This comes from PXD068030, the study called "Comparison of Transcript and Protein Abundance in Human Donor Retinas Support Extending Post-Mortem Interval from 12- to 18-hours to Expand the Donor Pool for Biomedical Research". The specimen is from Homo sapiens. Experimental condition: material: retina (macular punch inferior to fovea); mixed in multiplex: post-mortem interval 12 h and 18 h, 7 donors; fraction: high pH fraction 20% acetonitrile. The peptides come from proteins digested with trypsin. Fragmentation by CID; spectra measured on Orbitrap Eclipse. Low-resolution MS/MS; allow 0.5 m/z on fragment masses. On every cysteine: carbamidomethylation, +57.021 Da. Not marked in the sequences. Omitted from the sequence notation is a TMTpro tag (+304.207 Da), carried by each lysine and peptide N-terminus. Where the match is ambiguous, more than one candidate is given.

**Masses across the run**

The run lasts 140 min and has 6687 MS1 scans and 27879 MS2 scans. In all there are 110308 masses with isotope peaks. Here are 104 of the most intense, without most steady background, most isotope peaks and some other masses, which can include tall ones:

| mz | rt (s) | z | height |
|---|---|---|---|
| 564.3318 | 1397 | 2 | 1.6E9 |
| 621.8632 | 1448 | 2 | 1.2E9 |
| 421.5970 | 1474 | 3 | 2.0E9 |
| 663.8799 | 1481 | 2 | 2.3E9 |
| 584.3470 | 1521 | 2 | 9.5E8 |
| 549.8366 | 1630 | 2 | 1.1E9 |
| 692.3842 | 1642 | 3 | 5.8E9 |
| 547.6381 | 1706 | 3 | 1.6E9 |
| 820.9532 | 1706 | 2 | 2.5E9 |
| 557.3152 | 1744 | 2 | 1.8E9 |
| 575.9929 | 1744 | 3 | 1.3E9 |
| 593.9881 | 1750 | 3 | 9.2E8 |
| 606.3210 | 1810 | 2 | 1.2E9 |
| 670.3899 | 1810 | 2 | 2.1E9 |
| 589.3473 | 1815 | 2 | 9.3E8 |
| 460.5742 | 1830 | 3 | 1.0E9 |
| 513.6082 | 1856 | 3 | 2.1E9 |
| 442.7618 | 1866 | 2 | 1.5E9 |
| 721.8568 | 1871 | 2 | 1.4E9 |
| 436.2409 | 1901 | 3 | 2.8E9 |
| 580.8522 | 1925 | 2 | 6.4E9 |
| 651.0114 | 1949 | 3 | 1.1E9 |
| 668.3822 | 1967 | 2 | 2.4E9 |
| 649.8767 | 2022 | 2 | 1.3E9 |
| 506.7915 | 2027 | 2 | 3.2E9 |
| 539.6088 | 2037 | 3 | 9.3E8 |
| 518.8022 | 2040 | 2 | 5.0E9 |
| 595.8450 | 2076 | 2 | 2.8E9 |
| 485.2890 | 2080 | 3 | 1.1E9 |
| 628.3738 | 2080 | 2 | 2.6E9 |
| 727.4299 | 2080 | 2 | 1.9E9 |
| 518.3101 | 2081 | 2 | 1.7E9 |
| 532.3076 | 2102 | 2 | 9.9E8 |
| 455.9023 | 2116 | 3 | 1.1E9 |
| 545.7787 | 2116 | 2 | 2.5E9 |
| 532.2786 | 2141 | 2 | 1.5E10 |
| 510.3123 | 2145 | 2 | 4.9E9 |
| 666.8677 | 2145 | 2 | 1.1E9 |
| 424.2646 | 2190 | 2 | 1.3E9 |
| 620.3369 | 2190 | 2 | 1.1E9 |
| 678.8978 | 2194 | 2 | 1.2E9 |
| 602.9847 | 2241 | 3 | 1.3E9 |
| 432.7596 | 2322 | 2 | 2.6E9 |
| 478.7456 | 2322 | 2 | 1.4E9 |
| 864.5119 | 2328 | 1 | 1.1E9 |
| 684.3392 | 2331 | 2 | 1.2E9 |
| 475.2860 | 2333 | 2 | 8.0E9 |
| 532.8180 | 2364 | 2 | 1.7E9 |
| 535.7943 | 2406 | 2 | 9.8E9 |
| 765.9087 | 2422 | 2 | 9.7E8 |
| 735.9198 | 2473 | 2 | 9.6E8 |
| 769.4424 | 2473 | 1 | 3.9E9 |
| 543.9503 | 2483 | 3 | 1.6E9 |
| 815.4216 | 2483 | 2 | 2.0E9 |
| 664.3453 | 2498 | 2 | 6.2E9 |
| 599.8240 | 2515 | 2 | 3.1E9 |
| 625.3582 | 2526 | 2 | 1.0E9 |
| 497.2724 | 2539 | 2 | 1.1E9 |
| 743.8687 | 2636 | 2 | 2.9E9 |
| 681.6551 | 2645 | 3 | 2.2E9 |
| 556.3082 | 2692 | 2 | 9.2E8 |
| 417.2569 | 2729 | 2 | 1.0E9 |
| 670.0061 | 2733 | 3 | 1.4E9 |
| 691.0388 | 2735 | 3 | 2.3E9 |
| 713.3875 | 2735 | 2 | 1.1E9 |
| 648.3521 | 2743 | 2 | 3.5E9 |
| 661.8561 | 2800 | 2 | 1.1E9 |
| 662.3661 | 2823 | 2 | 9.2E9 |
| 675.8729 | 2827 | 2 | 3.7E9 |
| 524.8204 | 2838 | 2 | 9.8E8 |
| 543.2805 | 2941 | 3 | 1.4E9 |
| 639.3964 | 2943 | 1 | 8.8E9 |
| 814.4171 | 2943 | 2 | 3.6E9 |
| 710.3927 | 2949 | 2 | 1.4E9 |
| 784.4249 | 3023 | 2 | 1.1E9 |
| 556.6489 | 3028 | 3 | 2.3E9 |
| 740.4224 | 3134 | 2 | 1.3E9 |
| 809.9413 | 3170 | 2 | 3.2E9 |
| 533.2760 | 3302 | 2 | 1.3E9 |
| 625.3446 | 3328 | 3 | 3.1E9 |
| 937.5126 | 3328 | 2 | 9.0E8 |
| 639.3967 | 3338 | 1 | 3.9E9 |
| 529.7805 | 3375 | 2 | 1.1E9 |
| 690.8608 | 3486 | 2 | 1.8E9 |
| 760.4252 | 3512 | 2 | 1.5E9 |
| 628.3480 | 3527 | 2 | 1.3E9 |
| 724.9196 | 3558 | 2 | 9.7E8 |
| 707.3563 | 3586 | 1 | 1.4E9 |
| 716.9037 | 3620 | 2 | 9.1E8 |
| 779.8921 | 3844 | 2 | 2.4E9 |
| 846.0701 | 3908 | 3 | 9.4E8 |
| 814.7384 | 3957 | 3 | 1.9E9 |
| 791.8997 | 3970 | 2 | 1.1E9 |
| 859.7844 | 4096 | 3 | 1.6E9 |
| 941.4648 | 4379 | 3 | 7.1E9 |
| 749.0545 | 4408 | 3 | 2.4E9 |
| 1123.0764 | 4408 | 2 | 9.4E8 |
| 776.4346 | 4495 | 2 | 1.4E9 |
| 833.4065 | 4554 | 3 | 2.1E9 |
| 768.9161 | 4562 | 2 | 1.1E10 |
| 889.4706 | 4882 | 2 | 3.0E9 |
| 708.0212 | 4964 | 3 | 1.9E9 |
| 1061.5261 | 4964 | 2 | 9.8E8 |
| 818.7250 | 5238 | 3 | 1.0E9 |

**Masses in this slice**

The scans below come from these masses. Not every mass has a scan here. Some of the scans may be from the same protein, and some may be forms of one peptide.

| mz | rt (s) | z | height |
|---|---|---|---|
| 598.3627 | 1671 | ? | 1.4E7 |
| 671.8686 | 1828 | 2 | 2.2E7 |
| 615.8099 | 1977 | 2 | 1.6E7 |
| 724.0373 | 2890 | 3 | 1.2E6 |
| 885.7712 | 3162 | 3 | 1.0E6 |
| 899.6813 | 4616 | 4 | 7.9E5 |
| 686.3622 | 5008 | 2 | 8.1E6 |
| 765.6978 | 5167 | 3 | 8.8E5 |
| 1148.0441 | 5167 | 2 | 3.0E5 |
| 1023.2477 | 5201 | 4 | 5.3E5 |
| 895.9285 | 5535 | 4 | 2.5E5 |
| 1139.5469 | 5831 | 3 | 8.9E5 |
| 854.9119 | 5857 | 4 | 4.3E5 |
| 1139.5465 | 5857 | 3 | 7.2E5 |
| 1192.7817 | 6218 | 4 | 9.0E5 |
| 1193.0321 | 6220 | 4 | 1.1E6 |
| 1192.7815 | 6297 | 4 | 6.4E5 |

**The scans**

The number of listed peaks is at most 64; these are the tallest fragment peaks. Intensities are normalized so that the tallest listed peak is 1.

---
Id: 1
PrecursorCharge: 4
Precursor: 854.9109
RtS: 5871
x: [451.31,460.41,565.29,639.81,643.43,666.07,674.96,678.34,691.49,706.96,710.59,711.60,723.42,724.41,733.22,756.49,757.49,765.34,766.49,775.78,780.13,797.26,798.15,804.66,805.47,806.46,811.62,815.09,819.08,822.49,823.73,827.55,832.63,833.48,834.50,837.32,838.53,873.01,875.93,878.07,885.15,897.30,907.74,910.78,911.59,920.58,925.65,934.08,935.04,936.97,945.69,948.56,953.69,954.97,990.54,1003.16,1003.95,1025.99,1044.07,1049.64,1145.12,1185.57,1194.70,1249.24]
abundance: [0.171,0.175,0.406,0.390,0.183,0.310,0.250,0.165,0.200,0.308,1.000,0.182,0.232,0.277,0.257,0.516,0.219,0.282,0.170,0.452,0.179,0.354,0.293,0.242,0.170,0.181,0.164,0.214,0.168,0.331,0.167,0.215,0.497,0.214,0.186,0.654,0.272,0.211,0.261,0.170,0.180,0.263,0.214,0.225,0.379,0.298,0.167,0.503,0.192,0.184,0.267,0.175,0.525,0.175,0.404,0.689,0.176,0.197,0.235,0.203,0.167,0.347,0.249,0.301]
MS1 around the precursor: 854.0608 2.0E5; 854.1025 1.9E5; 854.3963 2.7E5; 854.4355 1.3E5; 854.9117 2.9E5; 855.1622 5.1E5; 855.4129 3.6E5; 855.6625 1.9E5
Leading candidate: DLCQVEESTALLELVQDM(ox)QESINM(ox)ER (90%)
Identified fragments: y3 = 451.31; y4 = 565.29; y5 = 678.34; y11^2+ = 706.96; y12^2+ = 756.49; y6 = 765.34; y6 13C = 766.49; b13^2+ = 897.30; b5 = 920.58; y15^2+ = 934.08; b14^2+ = 953.69; y16^2+ = 990.54; b15^2+ = 1003.16; y17^2+ = 1025.99; b6 = 1049.64; y21^2+ = 1249.24

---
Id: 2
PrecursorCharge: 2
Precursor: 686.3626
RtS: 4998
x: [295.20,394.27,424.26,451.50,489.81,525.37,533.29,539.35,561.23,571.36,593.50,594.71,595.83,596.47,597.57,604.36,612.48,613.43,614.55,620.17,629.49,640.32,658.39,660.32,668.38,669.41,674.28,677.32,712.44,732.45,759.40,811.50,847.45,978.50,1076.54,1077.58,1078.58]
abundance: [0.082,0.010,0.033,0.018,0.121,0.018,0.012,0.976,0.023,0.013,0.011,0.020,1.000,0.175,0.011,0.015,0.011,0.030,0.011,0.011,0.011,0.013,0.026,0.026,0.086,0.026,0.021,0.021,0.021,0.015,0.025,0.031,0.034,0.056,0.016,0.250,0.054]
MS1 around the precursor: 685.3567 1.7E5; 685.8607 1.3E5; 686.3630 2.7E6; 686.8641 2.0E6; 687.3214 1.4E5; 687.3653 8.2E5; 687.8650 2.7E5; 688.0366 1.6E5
Leading candidate: DIAQDMVLY (90%)
Identified fragments: y2 = 295.20; y3 = 394.27; b3 = 604.36; prec-H2O^2+ = 677.32; b4 = 732.45; b5 = 847.45; b6 = 978.50; b7 = 1077.58; b7 13C = 1078.58

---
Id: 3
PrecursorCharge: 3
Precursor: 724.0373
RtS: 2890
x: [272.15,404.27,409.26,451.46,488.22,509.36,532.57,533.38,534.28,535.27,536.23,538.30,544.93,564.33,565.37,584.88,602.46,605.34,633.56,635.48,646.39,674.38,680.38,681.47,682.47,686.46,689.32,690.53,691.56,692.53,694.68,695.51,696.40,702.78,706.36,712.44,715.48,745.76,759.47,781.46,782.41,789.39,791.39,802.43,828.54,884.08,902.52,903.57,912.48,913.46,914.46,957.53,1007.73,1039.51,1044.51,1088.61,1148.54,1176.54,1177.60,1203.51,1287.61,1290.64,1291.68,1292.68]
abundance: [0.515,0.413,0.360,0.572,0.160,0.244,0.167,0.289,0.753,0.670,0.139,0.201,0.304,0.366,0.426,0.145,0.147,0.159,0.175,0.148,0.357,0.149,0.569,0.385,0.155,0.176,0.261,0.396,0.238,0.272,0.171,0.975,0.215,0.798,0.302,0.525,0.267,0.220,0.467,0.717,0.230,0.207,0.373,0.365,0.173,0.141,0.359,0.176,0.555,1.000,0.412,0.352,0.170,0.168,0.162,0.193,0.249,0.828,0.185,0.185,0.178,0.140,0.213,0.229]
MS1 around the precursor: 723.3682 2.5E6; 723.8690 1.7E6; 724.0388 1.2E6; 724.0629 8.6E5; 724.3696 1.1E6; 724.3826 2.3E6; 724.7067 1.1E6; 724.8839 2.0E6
Leading candidate: VCPQIDADN(deam)ATDNK (90%)
Identified fragments: b1 = 404.27; y1 = 451.46; b7^2+ = 544.93; b2 = 564.33; y2 = 565.37; b8^2+ = 602.46; y3 = 680.38; b10-H2O^2+ = 686.46; b10^2+ = 695.51; b11^2+ = 745.76; y4 = 781.46; y4 13C = 782.41; b4 = 789.39; y13^2+ = 884.08; b5 = 902.52; b5 13C = 903.57; b7 = 1088.61; b8 = 1203.51

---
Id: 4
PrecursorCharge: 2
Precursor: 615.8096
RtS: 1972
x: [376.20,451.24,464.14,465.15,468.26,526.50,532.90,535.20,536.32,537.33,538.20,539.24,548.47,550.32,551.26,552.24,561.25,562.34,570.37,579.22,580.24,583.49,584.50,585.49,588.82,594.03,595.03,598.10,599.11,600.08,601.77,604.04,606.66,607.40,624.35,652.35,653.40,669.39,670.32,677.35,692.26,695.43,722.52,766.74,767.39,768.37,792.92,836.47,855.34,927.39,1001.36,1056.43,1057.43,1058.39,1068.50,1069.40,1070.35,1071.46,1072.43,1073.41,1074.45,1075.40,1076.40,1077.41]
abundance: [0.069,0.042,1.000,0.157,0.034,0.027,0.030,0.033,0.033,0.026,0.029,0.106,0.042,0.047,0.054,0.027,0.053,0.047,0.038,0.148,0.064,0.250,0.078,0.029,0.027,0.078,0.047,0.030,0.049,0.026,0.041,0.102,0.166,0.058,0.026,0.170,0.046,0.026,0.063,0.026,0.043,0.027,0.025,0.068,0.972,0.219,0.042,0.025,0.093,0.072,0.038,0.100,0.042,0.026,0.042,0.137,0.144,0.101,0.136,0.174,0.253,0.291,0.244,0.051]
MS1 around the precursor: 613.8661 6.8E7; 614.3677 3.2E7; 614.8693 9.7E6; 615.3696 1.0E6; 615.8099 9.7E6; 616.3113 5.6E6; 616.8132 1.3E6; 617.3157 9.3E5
Leading candidate: AYLN(deam)CER (99%)
Identified fragments: b1 = 376.20; y3 = 464.14; y3 13C = 465.15; b2 = 539.24; y4-H2O = 561.25; y4 = 579.22; y4 13C = 580.24; prec-H2O^2+ = 606.66; a3 = 624.35; b3 = 652.35; b3 13C = 653.40; y5 = 692.26; b4 = 767.39; b4 13C = 768.37; y6 = 855.34; b5 = 927.39; b6 = 1056.43; b6 13C = 1057.43

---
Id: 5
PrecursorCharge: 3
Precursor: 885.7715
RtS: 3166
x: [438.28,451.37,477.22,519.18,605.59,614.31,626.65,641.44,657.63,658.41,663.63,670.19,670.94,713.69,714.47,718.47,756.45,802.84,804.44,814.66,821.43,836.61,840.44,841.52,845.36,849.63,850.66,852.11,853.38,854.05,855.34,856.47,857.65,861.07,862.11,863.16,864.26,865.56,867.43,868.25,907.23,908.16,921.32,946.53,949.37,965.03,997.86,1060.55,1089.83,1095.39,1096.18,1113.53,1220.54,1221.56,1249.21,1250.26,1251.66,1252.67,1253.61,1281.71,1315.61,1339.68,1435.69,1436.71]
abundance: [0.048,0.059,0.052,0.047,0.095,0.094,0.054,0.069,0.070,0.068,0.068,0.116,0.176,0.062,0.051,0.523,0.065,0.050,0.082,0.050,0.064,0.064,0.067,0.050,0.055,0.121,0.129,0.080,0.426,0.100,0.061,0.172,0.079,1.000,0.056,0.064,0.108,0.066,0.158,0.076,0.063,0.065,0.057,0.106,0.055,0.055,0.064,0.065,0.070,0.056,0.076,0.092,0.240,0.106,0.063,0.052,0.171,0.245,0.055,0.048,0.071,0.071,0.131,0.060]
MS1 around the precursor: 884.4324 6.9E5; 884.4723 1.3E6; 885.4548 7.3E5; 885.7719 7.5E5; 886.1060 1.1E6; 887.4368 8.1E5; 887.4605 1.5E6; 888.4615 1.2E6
Leading candidate: EELQAAGGCPGPAGDTLLHCAAR (90%)
Identified fragments: y4 = 477.22; y5 = 614.31; y12^2+ = 641.44; y13^2+ = 670.19; y14^2+ = 718.47; b4 = 804.44; y7 = 840.44; y17^2+ = 855.34; b6 = 946.53; b17^2+ = 965.03; b8 = 1060.55; y10 = 1113.53; b9 = 1220.54; b9 13C = 1221.56; y12 = 1281.71; y14 = 1435.69; y14 13C = 1436.71

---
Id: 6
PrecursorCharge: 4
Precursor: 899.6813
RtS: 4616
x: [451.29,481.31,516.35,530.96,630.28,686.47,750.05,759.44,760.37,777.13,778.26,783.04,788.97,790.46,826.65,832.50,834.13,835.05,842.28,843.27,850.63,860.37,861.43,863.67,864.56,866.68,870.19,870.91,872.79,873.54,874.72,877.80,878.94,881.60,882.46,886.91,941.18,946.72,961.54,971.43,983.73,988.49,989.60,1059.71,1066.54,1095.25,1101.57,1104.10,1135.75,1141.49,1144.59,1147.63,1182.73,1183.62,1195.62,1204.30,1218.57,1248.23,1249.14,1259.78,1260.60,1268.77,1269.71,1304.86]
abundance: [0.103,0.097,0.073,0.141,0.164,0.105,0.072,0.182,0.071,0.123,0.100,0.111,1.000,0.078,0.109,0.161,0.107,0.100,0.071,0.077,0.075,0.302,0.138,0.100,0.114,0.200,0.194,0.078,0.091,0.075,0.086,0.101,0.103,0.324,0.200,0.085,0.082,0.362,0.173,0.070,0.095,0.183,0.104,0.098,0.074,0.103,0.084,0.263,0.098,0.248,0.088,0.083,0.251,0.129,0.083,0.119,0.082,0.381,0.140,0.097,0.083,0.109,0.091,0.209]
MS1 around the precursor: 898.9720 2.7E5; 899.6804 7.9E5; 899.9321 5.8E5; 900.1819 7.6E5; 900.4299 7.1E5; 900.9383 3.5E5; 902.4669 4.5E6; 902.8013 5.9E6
Leading candidate: IIDEEGVESINDM(ox)FHENAMLQTENNNLR (95%); alternatively IIDEEGVESINDMFHENAM(ox)LQTENNNLR (5%)
The doubt is over which residue is modified.
Identified fragments, assuming the first: y4 = 516.35; y5 = 630.28; y6 = 759.44; y6 13C = 760.37; y7 = 860.37; y7 13C = 861.43; b6 = 961.54; y8-NH3 = 971.43; y8 = 988.49; y9 = 1101.57; y18^2+ = 1104.10; b18^2+ = 1182.73; y20^2+ = 1204.30; b19^2+ = 1248.23; y21^2+ = 1268.77; b20^2+ = 1304.86

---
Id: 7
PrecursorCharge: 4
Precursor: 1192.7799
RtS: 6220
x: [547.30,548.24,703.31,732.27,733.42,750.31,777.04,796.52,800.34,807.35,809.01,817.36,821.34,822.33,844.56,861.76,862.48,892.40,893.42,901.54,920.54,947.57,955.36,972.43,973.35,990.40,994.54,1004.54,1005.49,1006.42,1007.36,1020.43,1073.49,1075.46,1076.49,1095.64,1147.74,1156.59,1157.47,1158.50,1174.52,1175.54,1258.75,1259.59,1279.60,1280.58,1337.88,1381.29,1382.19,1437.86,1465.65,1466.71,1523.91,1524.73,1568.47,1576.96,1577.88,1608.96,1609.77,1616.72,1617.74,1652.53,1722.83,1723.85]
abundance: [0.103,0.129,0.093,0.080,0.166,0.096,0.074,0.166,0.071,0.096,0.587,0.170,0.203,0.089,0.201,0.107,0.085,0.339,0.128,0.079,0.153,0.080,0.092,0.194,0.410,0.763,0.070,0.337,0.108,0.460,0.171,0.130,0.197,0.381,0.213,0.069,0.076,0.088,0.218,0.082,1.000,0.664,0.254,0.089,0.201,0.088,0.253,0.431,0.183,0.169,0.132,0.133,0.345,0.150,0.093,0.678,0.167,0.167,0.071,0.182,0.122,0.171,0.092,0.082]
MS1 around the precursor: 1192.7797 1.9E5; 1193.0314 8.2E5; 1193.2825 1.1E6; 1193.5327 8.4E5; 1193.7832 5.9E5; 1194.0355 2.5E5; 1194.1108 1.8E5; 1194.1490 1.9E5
Leading candidate: NQPYIDDEWSGLN(deam)GLSSADPNSDWNAPAEEWGNWVDEER (55%); alternatively NQPYIDDEWSGLNGLSSADPN(deam)SDWNAPAEEWGNWVDEER (15%); alternatively NQPYIDDEWSGLNGLSSADPNSDWN(deam)APAEEWGNWVDEER (5%)
The doubt is over which residue is modified.
Identified fragments, assuming the first: b2 = 547.30; y4 = 548.24; b10^2+ = 777.04; b4 = 807.35; y13^2+ = 809.01; y14^2+ = 844.56; y15^2+ = 901.54; b5 = 920.54; y7 = 947.57; y16^2+ = 994.54; y8 = 1004.54; y8 13C = 1005.49; y18^2+ = 1095.64; y21^2+ = 1258.75; b8 = 1279.60; b8 13C = 1280.58; y23^2+ = 1337.88; y24^2+ = 1381.29; y25^2+ = 1437.86; b9 = 1465.65; y27^2+ = 1523.91; b26^2+ = 1576.96; y29^2+ = 1608.96; y13 = 1616.72; y13 13C = 1617.74; y30^2+ = 1652.53; b12 = 1722.83; b12 13C = 1723.85

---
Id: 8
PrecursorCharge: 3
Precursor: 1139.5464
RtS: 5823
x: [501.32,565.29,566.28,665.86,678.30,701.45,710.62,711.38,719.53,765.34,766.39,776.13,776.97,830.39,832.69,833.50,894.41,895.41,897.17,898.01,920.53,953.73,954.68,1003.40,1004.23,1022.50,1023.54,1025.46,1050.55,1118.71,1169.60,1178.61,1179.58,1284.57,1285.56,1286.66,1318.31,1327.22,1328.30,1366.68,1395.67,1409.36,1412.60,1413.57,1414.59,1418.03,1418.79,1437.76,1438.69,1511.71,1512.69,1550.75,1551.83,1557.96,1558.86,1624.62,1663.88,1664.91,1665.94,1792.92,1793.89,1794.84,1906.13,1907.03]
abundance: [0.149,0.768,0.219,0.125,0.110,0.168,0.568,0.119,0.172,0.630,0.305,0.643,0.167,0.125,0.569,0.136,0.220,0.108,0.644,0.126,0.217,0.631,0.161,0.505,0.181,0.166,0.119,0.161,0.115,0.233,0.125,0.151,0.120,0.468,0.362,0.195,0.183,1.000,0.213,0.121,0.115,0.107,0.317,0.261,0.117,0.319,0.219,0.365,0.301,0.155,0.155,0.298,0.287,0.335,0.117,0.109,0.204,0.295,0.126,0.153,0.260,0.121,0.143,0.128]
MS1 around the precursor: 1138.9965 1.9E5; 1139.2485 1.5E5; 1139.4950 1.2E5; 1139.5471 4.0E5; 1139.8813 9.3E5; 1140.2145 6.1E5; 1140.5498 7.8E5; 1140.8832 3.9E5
Same neutral mass as scan 1, in a different charge state. Recurring here: that scan's b5, b13^2+, b14^2+, b15^2+, y4, y5 and y6.
Leading candidate: DLCQVEESTALLELVQDM(ox)QESINM(ox)ER (99%)
Identified fragments: y4 = 565.29; y4 13C = 566.28; y5 = 678.30; b10^2+ = 719.53; y6 = 765.34; y6 13C = 766.39; b11^2+ = 776.13; b12^2+ = 832.69; y7 = 894.41; y7 13C = 895.41; b13^2+ = 897.17; b5 = 920.53; b14^2+ = 953.73; b15^2+ = 1003.40; y8 = 1022.50; y8 13C = 1023.54; y9 = 1169.60; b7 = 1178.61; b7 13C = 1179.58; y10 = 1284.57; y10 13C = 1285.56; b9 = 1366.68; y11 = 1412.60; y11 13C = 1413.57; b22-H2O^2+ = 1418.03; b10 = 1437.76; b10 13C = 1438.69; y12 = 1511.71; y12 13C = 1512.69; b11 = 1550.75; b11 13C = 1551.83; y13 = 1624.62; b12 = 1663.88; b13 = 1792.92; b14 = 1906.13; b14 13C = 1907.03

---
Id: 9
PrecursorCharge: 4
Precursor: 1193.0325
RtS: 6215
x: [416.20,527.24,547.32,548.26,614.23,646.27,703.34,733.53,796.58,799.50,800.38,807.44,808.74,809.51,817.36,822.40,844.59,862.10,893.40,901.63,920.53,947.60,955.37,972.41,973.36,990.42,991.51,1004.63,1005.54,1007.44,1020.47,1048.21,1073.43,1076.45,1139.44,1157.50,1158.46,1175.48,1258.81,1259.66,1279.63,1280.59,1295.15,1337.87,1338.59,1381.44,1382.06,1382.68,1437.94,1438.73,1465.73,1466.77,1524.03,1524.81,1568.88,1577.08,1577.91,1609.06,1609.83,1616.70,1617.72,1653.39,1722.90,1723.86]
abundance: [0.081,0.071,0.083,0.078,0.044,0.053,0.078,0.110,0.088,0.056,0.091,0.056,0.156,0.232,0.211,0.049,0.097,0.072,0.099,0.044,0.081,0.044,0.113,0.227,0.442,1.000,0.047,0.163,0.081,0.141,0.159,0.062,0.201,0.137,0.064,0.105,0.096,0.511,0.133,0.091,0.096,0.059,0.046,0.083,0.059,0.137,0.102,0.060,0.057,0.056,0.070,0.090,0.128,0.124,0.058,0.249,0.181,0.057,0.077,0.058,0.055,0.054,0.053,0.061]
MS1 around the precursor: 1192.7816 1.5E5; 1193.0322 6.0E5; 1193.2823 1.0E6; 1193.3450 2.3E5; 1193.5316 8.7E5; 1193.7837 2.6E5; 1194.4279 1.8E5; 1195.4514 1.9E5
Leading candidate: NQPYIDDEWSGLN(deam)GLSSADPNSDWNAPAEEWGNWVDEER via the M+1 peak (45%); alternatively NQPYIDDEWSGLNGLSSADPN(deam)SDWNAPAEEWGNWVDEER via the M+1 peak (20%); alternatively NQPYIDDEWSGLNGLSSADPNSDWN(deam)APAEEWGNWVDEER via the M+1 peak (20%)
Identified fragments, assuming the first: y3-NH3 = 416.20; b2 = 547.32; b9^2+ = 733.53; b4 = 807.44; y14^2+ = 844.59; y15^2+ = 901.63; b5 = 920.53; y7 = 947.60; y8 or b15^2+ = 1004.63; b19-H2O^2+ = 1175.48; y21^2+ = 1258.81; b8 = 1279.63; b8 13C = 1280.59; y23^2+ = 1337.87; y24^2+ = 1381.44; b23-H2O^2+ = 1382.06; b9 = 1465.73; y27^2+ = 1524.03; b26^2+ = 1577.08; y29^2+ = 1609.06; b11 = 1609.83; y13 = 1616.70; y13 13C = 1617.72; b12 = 1722.90; b12 13C = 1723.86

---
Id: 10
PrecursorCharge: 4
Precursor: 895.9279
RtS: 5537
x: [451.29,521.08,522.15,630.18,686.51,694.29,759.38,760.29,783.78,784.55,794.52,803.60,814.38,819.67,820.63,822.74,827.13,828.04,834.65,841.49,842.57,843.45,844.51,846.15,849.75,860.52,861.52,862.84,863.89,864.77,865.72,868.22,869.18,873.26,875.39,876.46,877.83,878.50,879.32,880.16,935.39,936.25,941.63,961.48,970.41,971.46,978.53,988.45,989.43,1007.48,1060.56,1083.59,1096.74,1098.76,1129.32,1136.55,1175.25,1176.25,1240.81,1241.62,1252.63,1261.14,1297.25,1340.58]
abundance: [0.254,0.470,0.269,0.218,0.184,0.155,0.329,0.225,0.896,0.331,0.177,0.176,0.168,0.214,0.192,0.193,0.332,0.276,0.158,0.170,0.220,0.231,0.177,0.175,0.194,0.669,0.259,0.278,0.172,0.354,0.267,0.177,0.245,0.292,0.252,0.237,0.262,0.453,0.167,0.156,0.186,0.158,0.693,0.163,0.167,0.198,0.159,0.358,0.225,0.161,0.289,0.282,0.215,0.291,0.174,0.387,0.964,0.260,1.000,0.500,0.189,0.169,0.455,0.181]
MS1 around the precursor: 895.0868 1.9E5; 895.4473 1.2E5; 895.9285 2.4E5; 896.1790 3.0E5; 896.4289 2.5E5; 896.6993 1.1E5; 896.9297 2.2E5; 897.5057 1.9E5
Relative to scan 6, the neutral mass is about 15.01 Da lighter. The peaks in common include scan 6's b6, y5, y6, y7 and y8. Shifted by that mass, divided by the ion's charge: scan 6's b18^2+ to 1175.25, b19^2+ to 1240.81, b20^2+ to 1297.25, y18^2+ to 1096.74, y21^2+ to 1261.14.
Leading candidate: IIDEEGVESINDMFHEN(deam)AMLQTENNNLR (55%); alternatively IIDEEGVESIN(deam)DMFHENAMLQTENNNLR (25%)
The doubt is over which residue is modified.
Identified fragments, assuming the first: y5 = 630.18; y6 = 759.38; y7 = 860.52; y7 13C = 861.52; b6 = 961.48; y8-H2O = 970.41; y8-NH3 = 971.46; y8 = 988.45; y8 13C = 989.43; b7 = 1060.56; y9-H2O = 1083.59; y18^2+ = 1096.74; b18^2+ = 1175.25; b19^2+ = 1240.81; y21^2+ = 1261.14; b20^2+ = 1297.25

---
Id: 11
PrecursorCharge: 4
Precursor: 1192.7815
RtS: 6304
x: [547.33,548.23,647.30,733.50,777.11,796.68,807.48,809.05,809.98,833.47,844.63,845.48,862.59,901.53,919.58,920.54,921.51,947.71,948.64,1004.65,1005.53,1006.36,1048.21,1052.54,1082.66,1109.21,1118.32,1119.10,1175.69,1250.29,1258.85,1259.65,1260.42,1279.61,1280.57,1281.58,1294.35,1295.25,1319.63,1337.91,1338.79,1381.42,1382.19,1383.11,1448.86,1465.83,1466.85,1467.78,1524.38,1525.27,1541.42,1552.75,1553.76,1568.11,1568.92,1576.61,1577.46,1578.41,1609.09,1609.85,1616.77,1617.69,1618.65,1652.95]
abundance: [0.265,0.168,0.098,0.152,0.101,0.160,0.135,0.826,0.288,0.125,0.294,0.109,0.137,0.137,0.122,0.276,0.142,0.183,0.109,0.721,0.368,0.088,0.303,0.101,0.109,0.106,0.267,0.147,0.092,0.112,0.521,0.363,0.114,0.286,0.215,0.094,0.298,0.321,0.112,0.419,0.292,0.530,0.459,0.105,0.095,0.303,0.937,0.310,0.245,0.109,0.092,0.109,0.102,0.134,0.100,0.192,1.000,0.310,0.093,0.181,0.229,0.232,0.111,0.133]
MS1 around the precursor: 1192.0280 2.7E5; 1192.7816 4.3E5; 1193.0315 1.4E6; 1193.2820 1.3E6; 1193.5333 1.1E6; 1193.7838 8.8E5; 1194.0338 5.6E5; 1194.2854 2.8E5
Leading candidate: NQPYIDDEWSGLN(deam)GLSSADPNSDWNAPAEEWGNWVDEER (30%)
Identified fragments: b2 = 547.33; y4 = 548.23; y5 = 647.30; b4 = 807.48; y13^2+ = 809.05; y6 = 833.47; y14^2+ = 844.63; y15^2+ = 901.53; b5 = 920.54; b5 13C = 921.51; y8 or b15^2+ = 1004.65; b16^2+ = 1048.21; b19-H2O^2+ = 1175.69; y21^2+ = 1258.85; b8 = 1279.61; b8 13C = 1280.57; y22^2+ = 1294.35; y10 = 1319.63; y23^2+ = 1337.91; y24^2+ = 1381.42; b9 or y26^2+ = 1465.83; b25^2+ = 1541.42; b10 = 1552.75; b10 13C = 1553.76; b26^2+ = 1576.61; b11 = 1609.85; y13 = 1616.77; y13 13C = 1617.69

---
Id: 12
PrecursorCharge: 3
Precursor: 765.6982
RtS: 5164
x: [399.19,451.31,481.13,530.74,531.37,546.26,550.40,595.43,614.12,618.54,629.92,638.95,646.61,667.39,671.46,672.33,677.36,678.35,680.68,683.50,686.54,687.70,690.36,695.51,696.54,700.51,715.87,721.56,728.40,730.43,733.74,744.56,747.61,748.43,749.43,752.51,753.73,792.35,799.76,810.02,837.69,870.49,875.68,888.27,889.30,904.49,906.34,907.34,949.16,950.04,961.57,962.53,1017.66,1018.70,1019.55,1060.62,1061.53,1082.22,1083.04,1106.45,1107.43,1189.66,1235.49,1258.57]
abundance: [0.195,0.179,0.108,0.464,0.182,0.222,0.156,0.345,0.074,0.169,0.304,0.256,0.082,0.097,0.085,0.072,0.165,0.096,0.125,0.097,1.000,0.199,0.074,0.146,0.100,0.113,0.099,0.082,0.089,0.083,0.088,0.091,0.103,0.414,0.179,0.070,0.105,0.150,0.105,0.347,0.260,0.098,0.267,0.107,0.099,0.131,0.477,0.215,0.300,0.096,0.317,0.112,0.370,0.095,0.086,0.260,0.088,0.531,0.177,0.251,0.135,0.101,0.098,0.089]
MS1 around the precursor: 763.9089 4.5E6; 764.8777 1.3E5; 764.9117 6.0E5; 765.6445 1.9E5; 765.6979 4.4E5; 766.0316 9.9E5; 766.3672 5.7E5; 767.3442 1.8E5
Leading candidate: IIDEEGVESINDMFHEN (99%)
Identified fragments: y3 = 399.19; b2 = 531.37; y4 = 546.26; b8^2+ = 595.43; y10^2+ or a3 = 618.54; b9-H2O^2+ = 629.92; b9^2+ = 638.95; y5 = 677.36; y5 13C = 678.35; b10-H2O^2+ = 686.54; b10^2+ = 695.51; y6 = 792.35; b12^2+ = 810.02; b13^2+ = 875.68; b5 = 904.49; y7 = 906.34; y7 13C = 907.34; b14^2+ = 949.16; b6 = 961.57; b6 13C = 962.53; b15^2+ = 1017.66; b7 = 1060.62; b7 13C = 1061.53; b16^2+ = 1082.22; y9 = 1106.45; y9 13C = 1107.43; b8 = 1189.66; y10 = 1235.49

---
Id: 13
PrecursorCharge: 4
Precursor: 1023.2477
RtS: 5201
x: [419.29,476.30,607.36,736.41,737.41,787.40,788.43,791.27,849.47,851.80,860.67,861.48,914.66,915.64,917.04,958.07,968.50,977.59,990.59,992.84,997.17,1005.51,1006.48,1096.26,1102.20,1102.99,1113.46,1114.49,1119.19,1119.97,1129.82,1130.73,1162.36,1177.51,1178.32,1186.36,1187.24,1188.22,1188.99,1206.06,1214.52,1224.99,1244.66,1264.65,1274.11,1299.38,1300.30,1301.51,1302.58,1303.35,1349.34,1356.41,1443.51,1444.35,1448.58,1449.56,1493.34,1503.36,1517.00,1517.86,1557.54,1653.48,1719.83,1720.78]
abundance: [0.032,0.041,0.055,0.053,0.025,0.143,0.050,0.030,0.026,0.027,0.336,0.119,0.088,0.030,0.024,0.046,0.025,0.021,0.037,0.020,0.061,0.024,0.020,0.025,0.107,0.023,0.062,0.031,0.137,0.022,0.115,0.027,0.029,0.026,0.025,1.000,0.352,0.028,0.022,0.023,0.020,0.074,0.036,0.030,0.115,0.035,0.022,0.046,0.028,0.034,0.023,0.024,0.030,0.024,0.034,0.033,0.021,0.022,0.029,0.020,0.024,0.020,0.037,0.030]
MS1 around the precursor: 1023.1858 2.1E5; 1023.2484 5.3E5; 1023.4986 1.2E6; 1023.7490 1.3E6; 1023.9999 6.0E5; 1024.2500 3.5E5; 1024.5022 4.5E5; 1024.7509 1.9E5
Leading candidate: DNPGVPGNAGPPSHIIGDEEIPENCLEQLEMGFPR (90%)
Identified fragments: y3 = 419.29; y4 = 476.30; y5 = 607.36; y6 = 736.41; y6 13C = 737.41; b5 = 787.40; b5 13C = 788.43; y7 = 849.47; y14^2+ = 860.67; b16^2+ = 914.66; y15^2+ = 917.04; y8 = 977.59; y30^3+ = 1102.20; b20^2+ = 1129.82; b21^2+ = 1186.36; b23^2+ = 1299.38; b24^2+ = 1356.41; y14 = 1719.83; y14 13C = 1720.78

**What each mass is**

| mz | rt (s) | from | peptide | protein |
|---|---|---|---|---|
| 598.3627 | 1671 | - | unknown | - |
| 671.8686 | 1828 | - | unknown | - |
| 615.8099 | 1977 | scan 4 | AYLN(deam)CER | PDE6B |
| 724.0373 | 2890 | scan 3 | VCPQIDADN(deam)ATDNK | KIF21A |
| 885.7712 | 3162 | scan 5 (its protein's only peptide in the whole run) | EELQAAGGCPGPAGDTLLHCAAR | ANKRD16 (rests on one peptide) |
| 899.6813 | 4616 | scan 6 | IIDEEGVESINDM(ox)FHENAMLQTENNNLR (site uncertain) | KIF21A |
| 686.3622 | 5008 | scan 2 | DIAQDMVLY | PDE6B |
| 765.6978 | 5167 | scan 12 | IIDEEGVESINDMFHEN | KIF21A |
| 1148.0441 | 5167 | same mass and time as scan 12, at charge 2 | IIDEEGVESINDMFHEN | KIF21A |
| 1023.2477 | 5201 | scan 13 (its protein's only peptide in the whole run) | DNPGVPGNAGPPSHIIGDEEIPENCLEQLEMGFPR | LRRC41 (rests on one peptide) |
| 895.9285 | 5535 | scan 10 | IIDEEGVESINDMFHEN(deam)AMLQTENNNLR (uncertain) | KIF21A, if the peptide is right |
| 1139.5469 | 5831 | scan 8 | DLCQVEESTALLELVQDM(ox)QESINM(ox)ER | PDE6B |
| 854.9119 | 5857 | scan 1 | DLCQVEESTALLELVQDM(ox)QESINM(ox)ER | PDE6B |
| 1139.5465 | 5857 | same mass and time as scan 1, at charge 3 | DLCQVEESTALLELVQDM(ox)QESINM(ox)ER | PDE6B |
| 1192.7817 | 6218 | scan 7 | NQPYIDDEWSGLN(deam)GLSSADPNSDWNAPAEEWGNWVDEER (uncertain) | MTDH, if the peptide is right |
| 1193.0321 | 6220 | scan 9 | NQPYIDDEWSGLN(deam)GLSSADPNSDWNAPAEEWGNWVDEER via the M+1 peak (uncertain) | MTDH |
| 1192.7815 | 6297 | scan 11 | NQPYIDDEWSGLN(deam)GLSSADPNSDWNAPAEEWGNWVDEER (only a guess) | MTDH, if the peptide is right |

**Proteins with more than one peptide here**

- Scans 1, 2, 4 and 8: 3 peptides of Rod cGMP-specific 3',5'-cyclic phosphodiesterase subunit beta (PDE6B, P35913). These scans cover residues 49-74, 266-272 and 446-454 of its 854 residues.
- Scans 3, 6 and 12: 3 peptides of Kinesin-like protein KIF21A (KIF21A, Q7Z4S6). These scans cover residues 239-252 and 409-436 of its 1674 residues. Scan 10 may belong here too.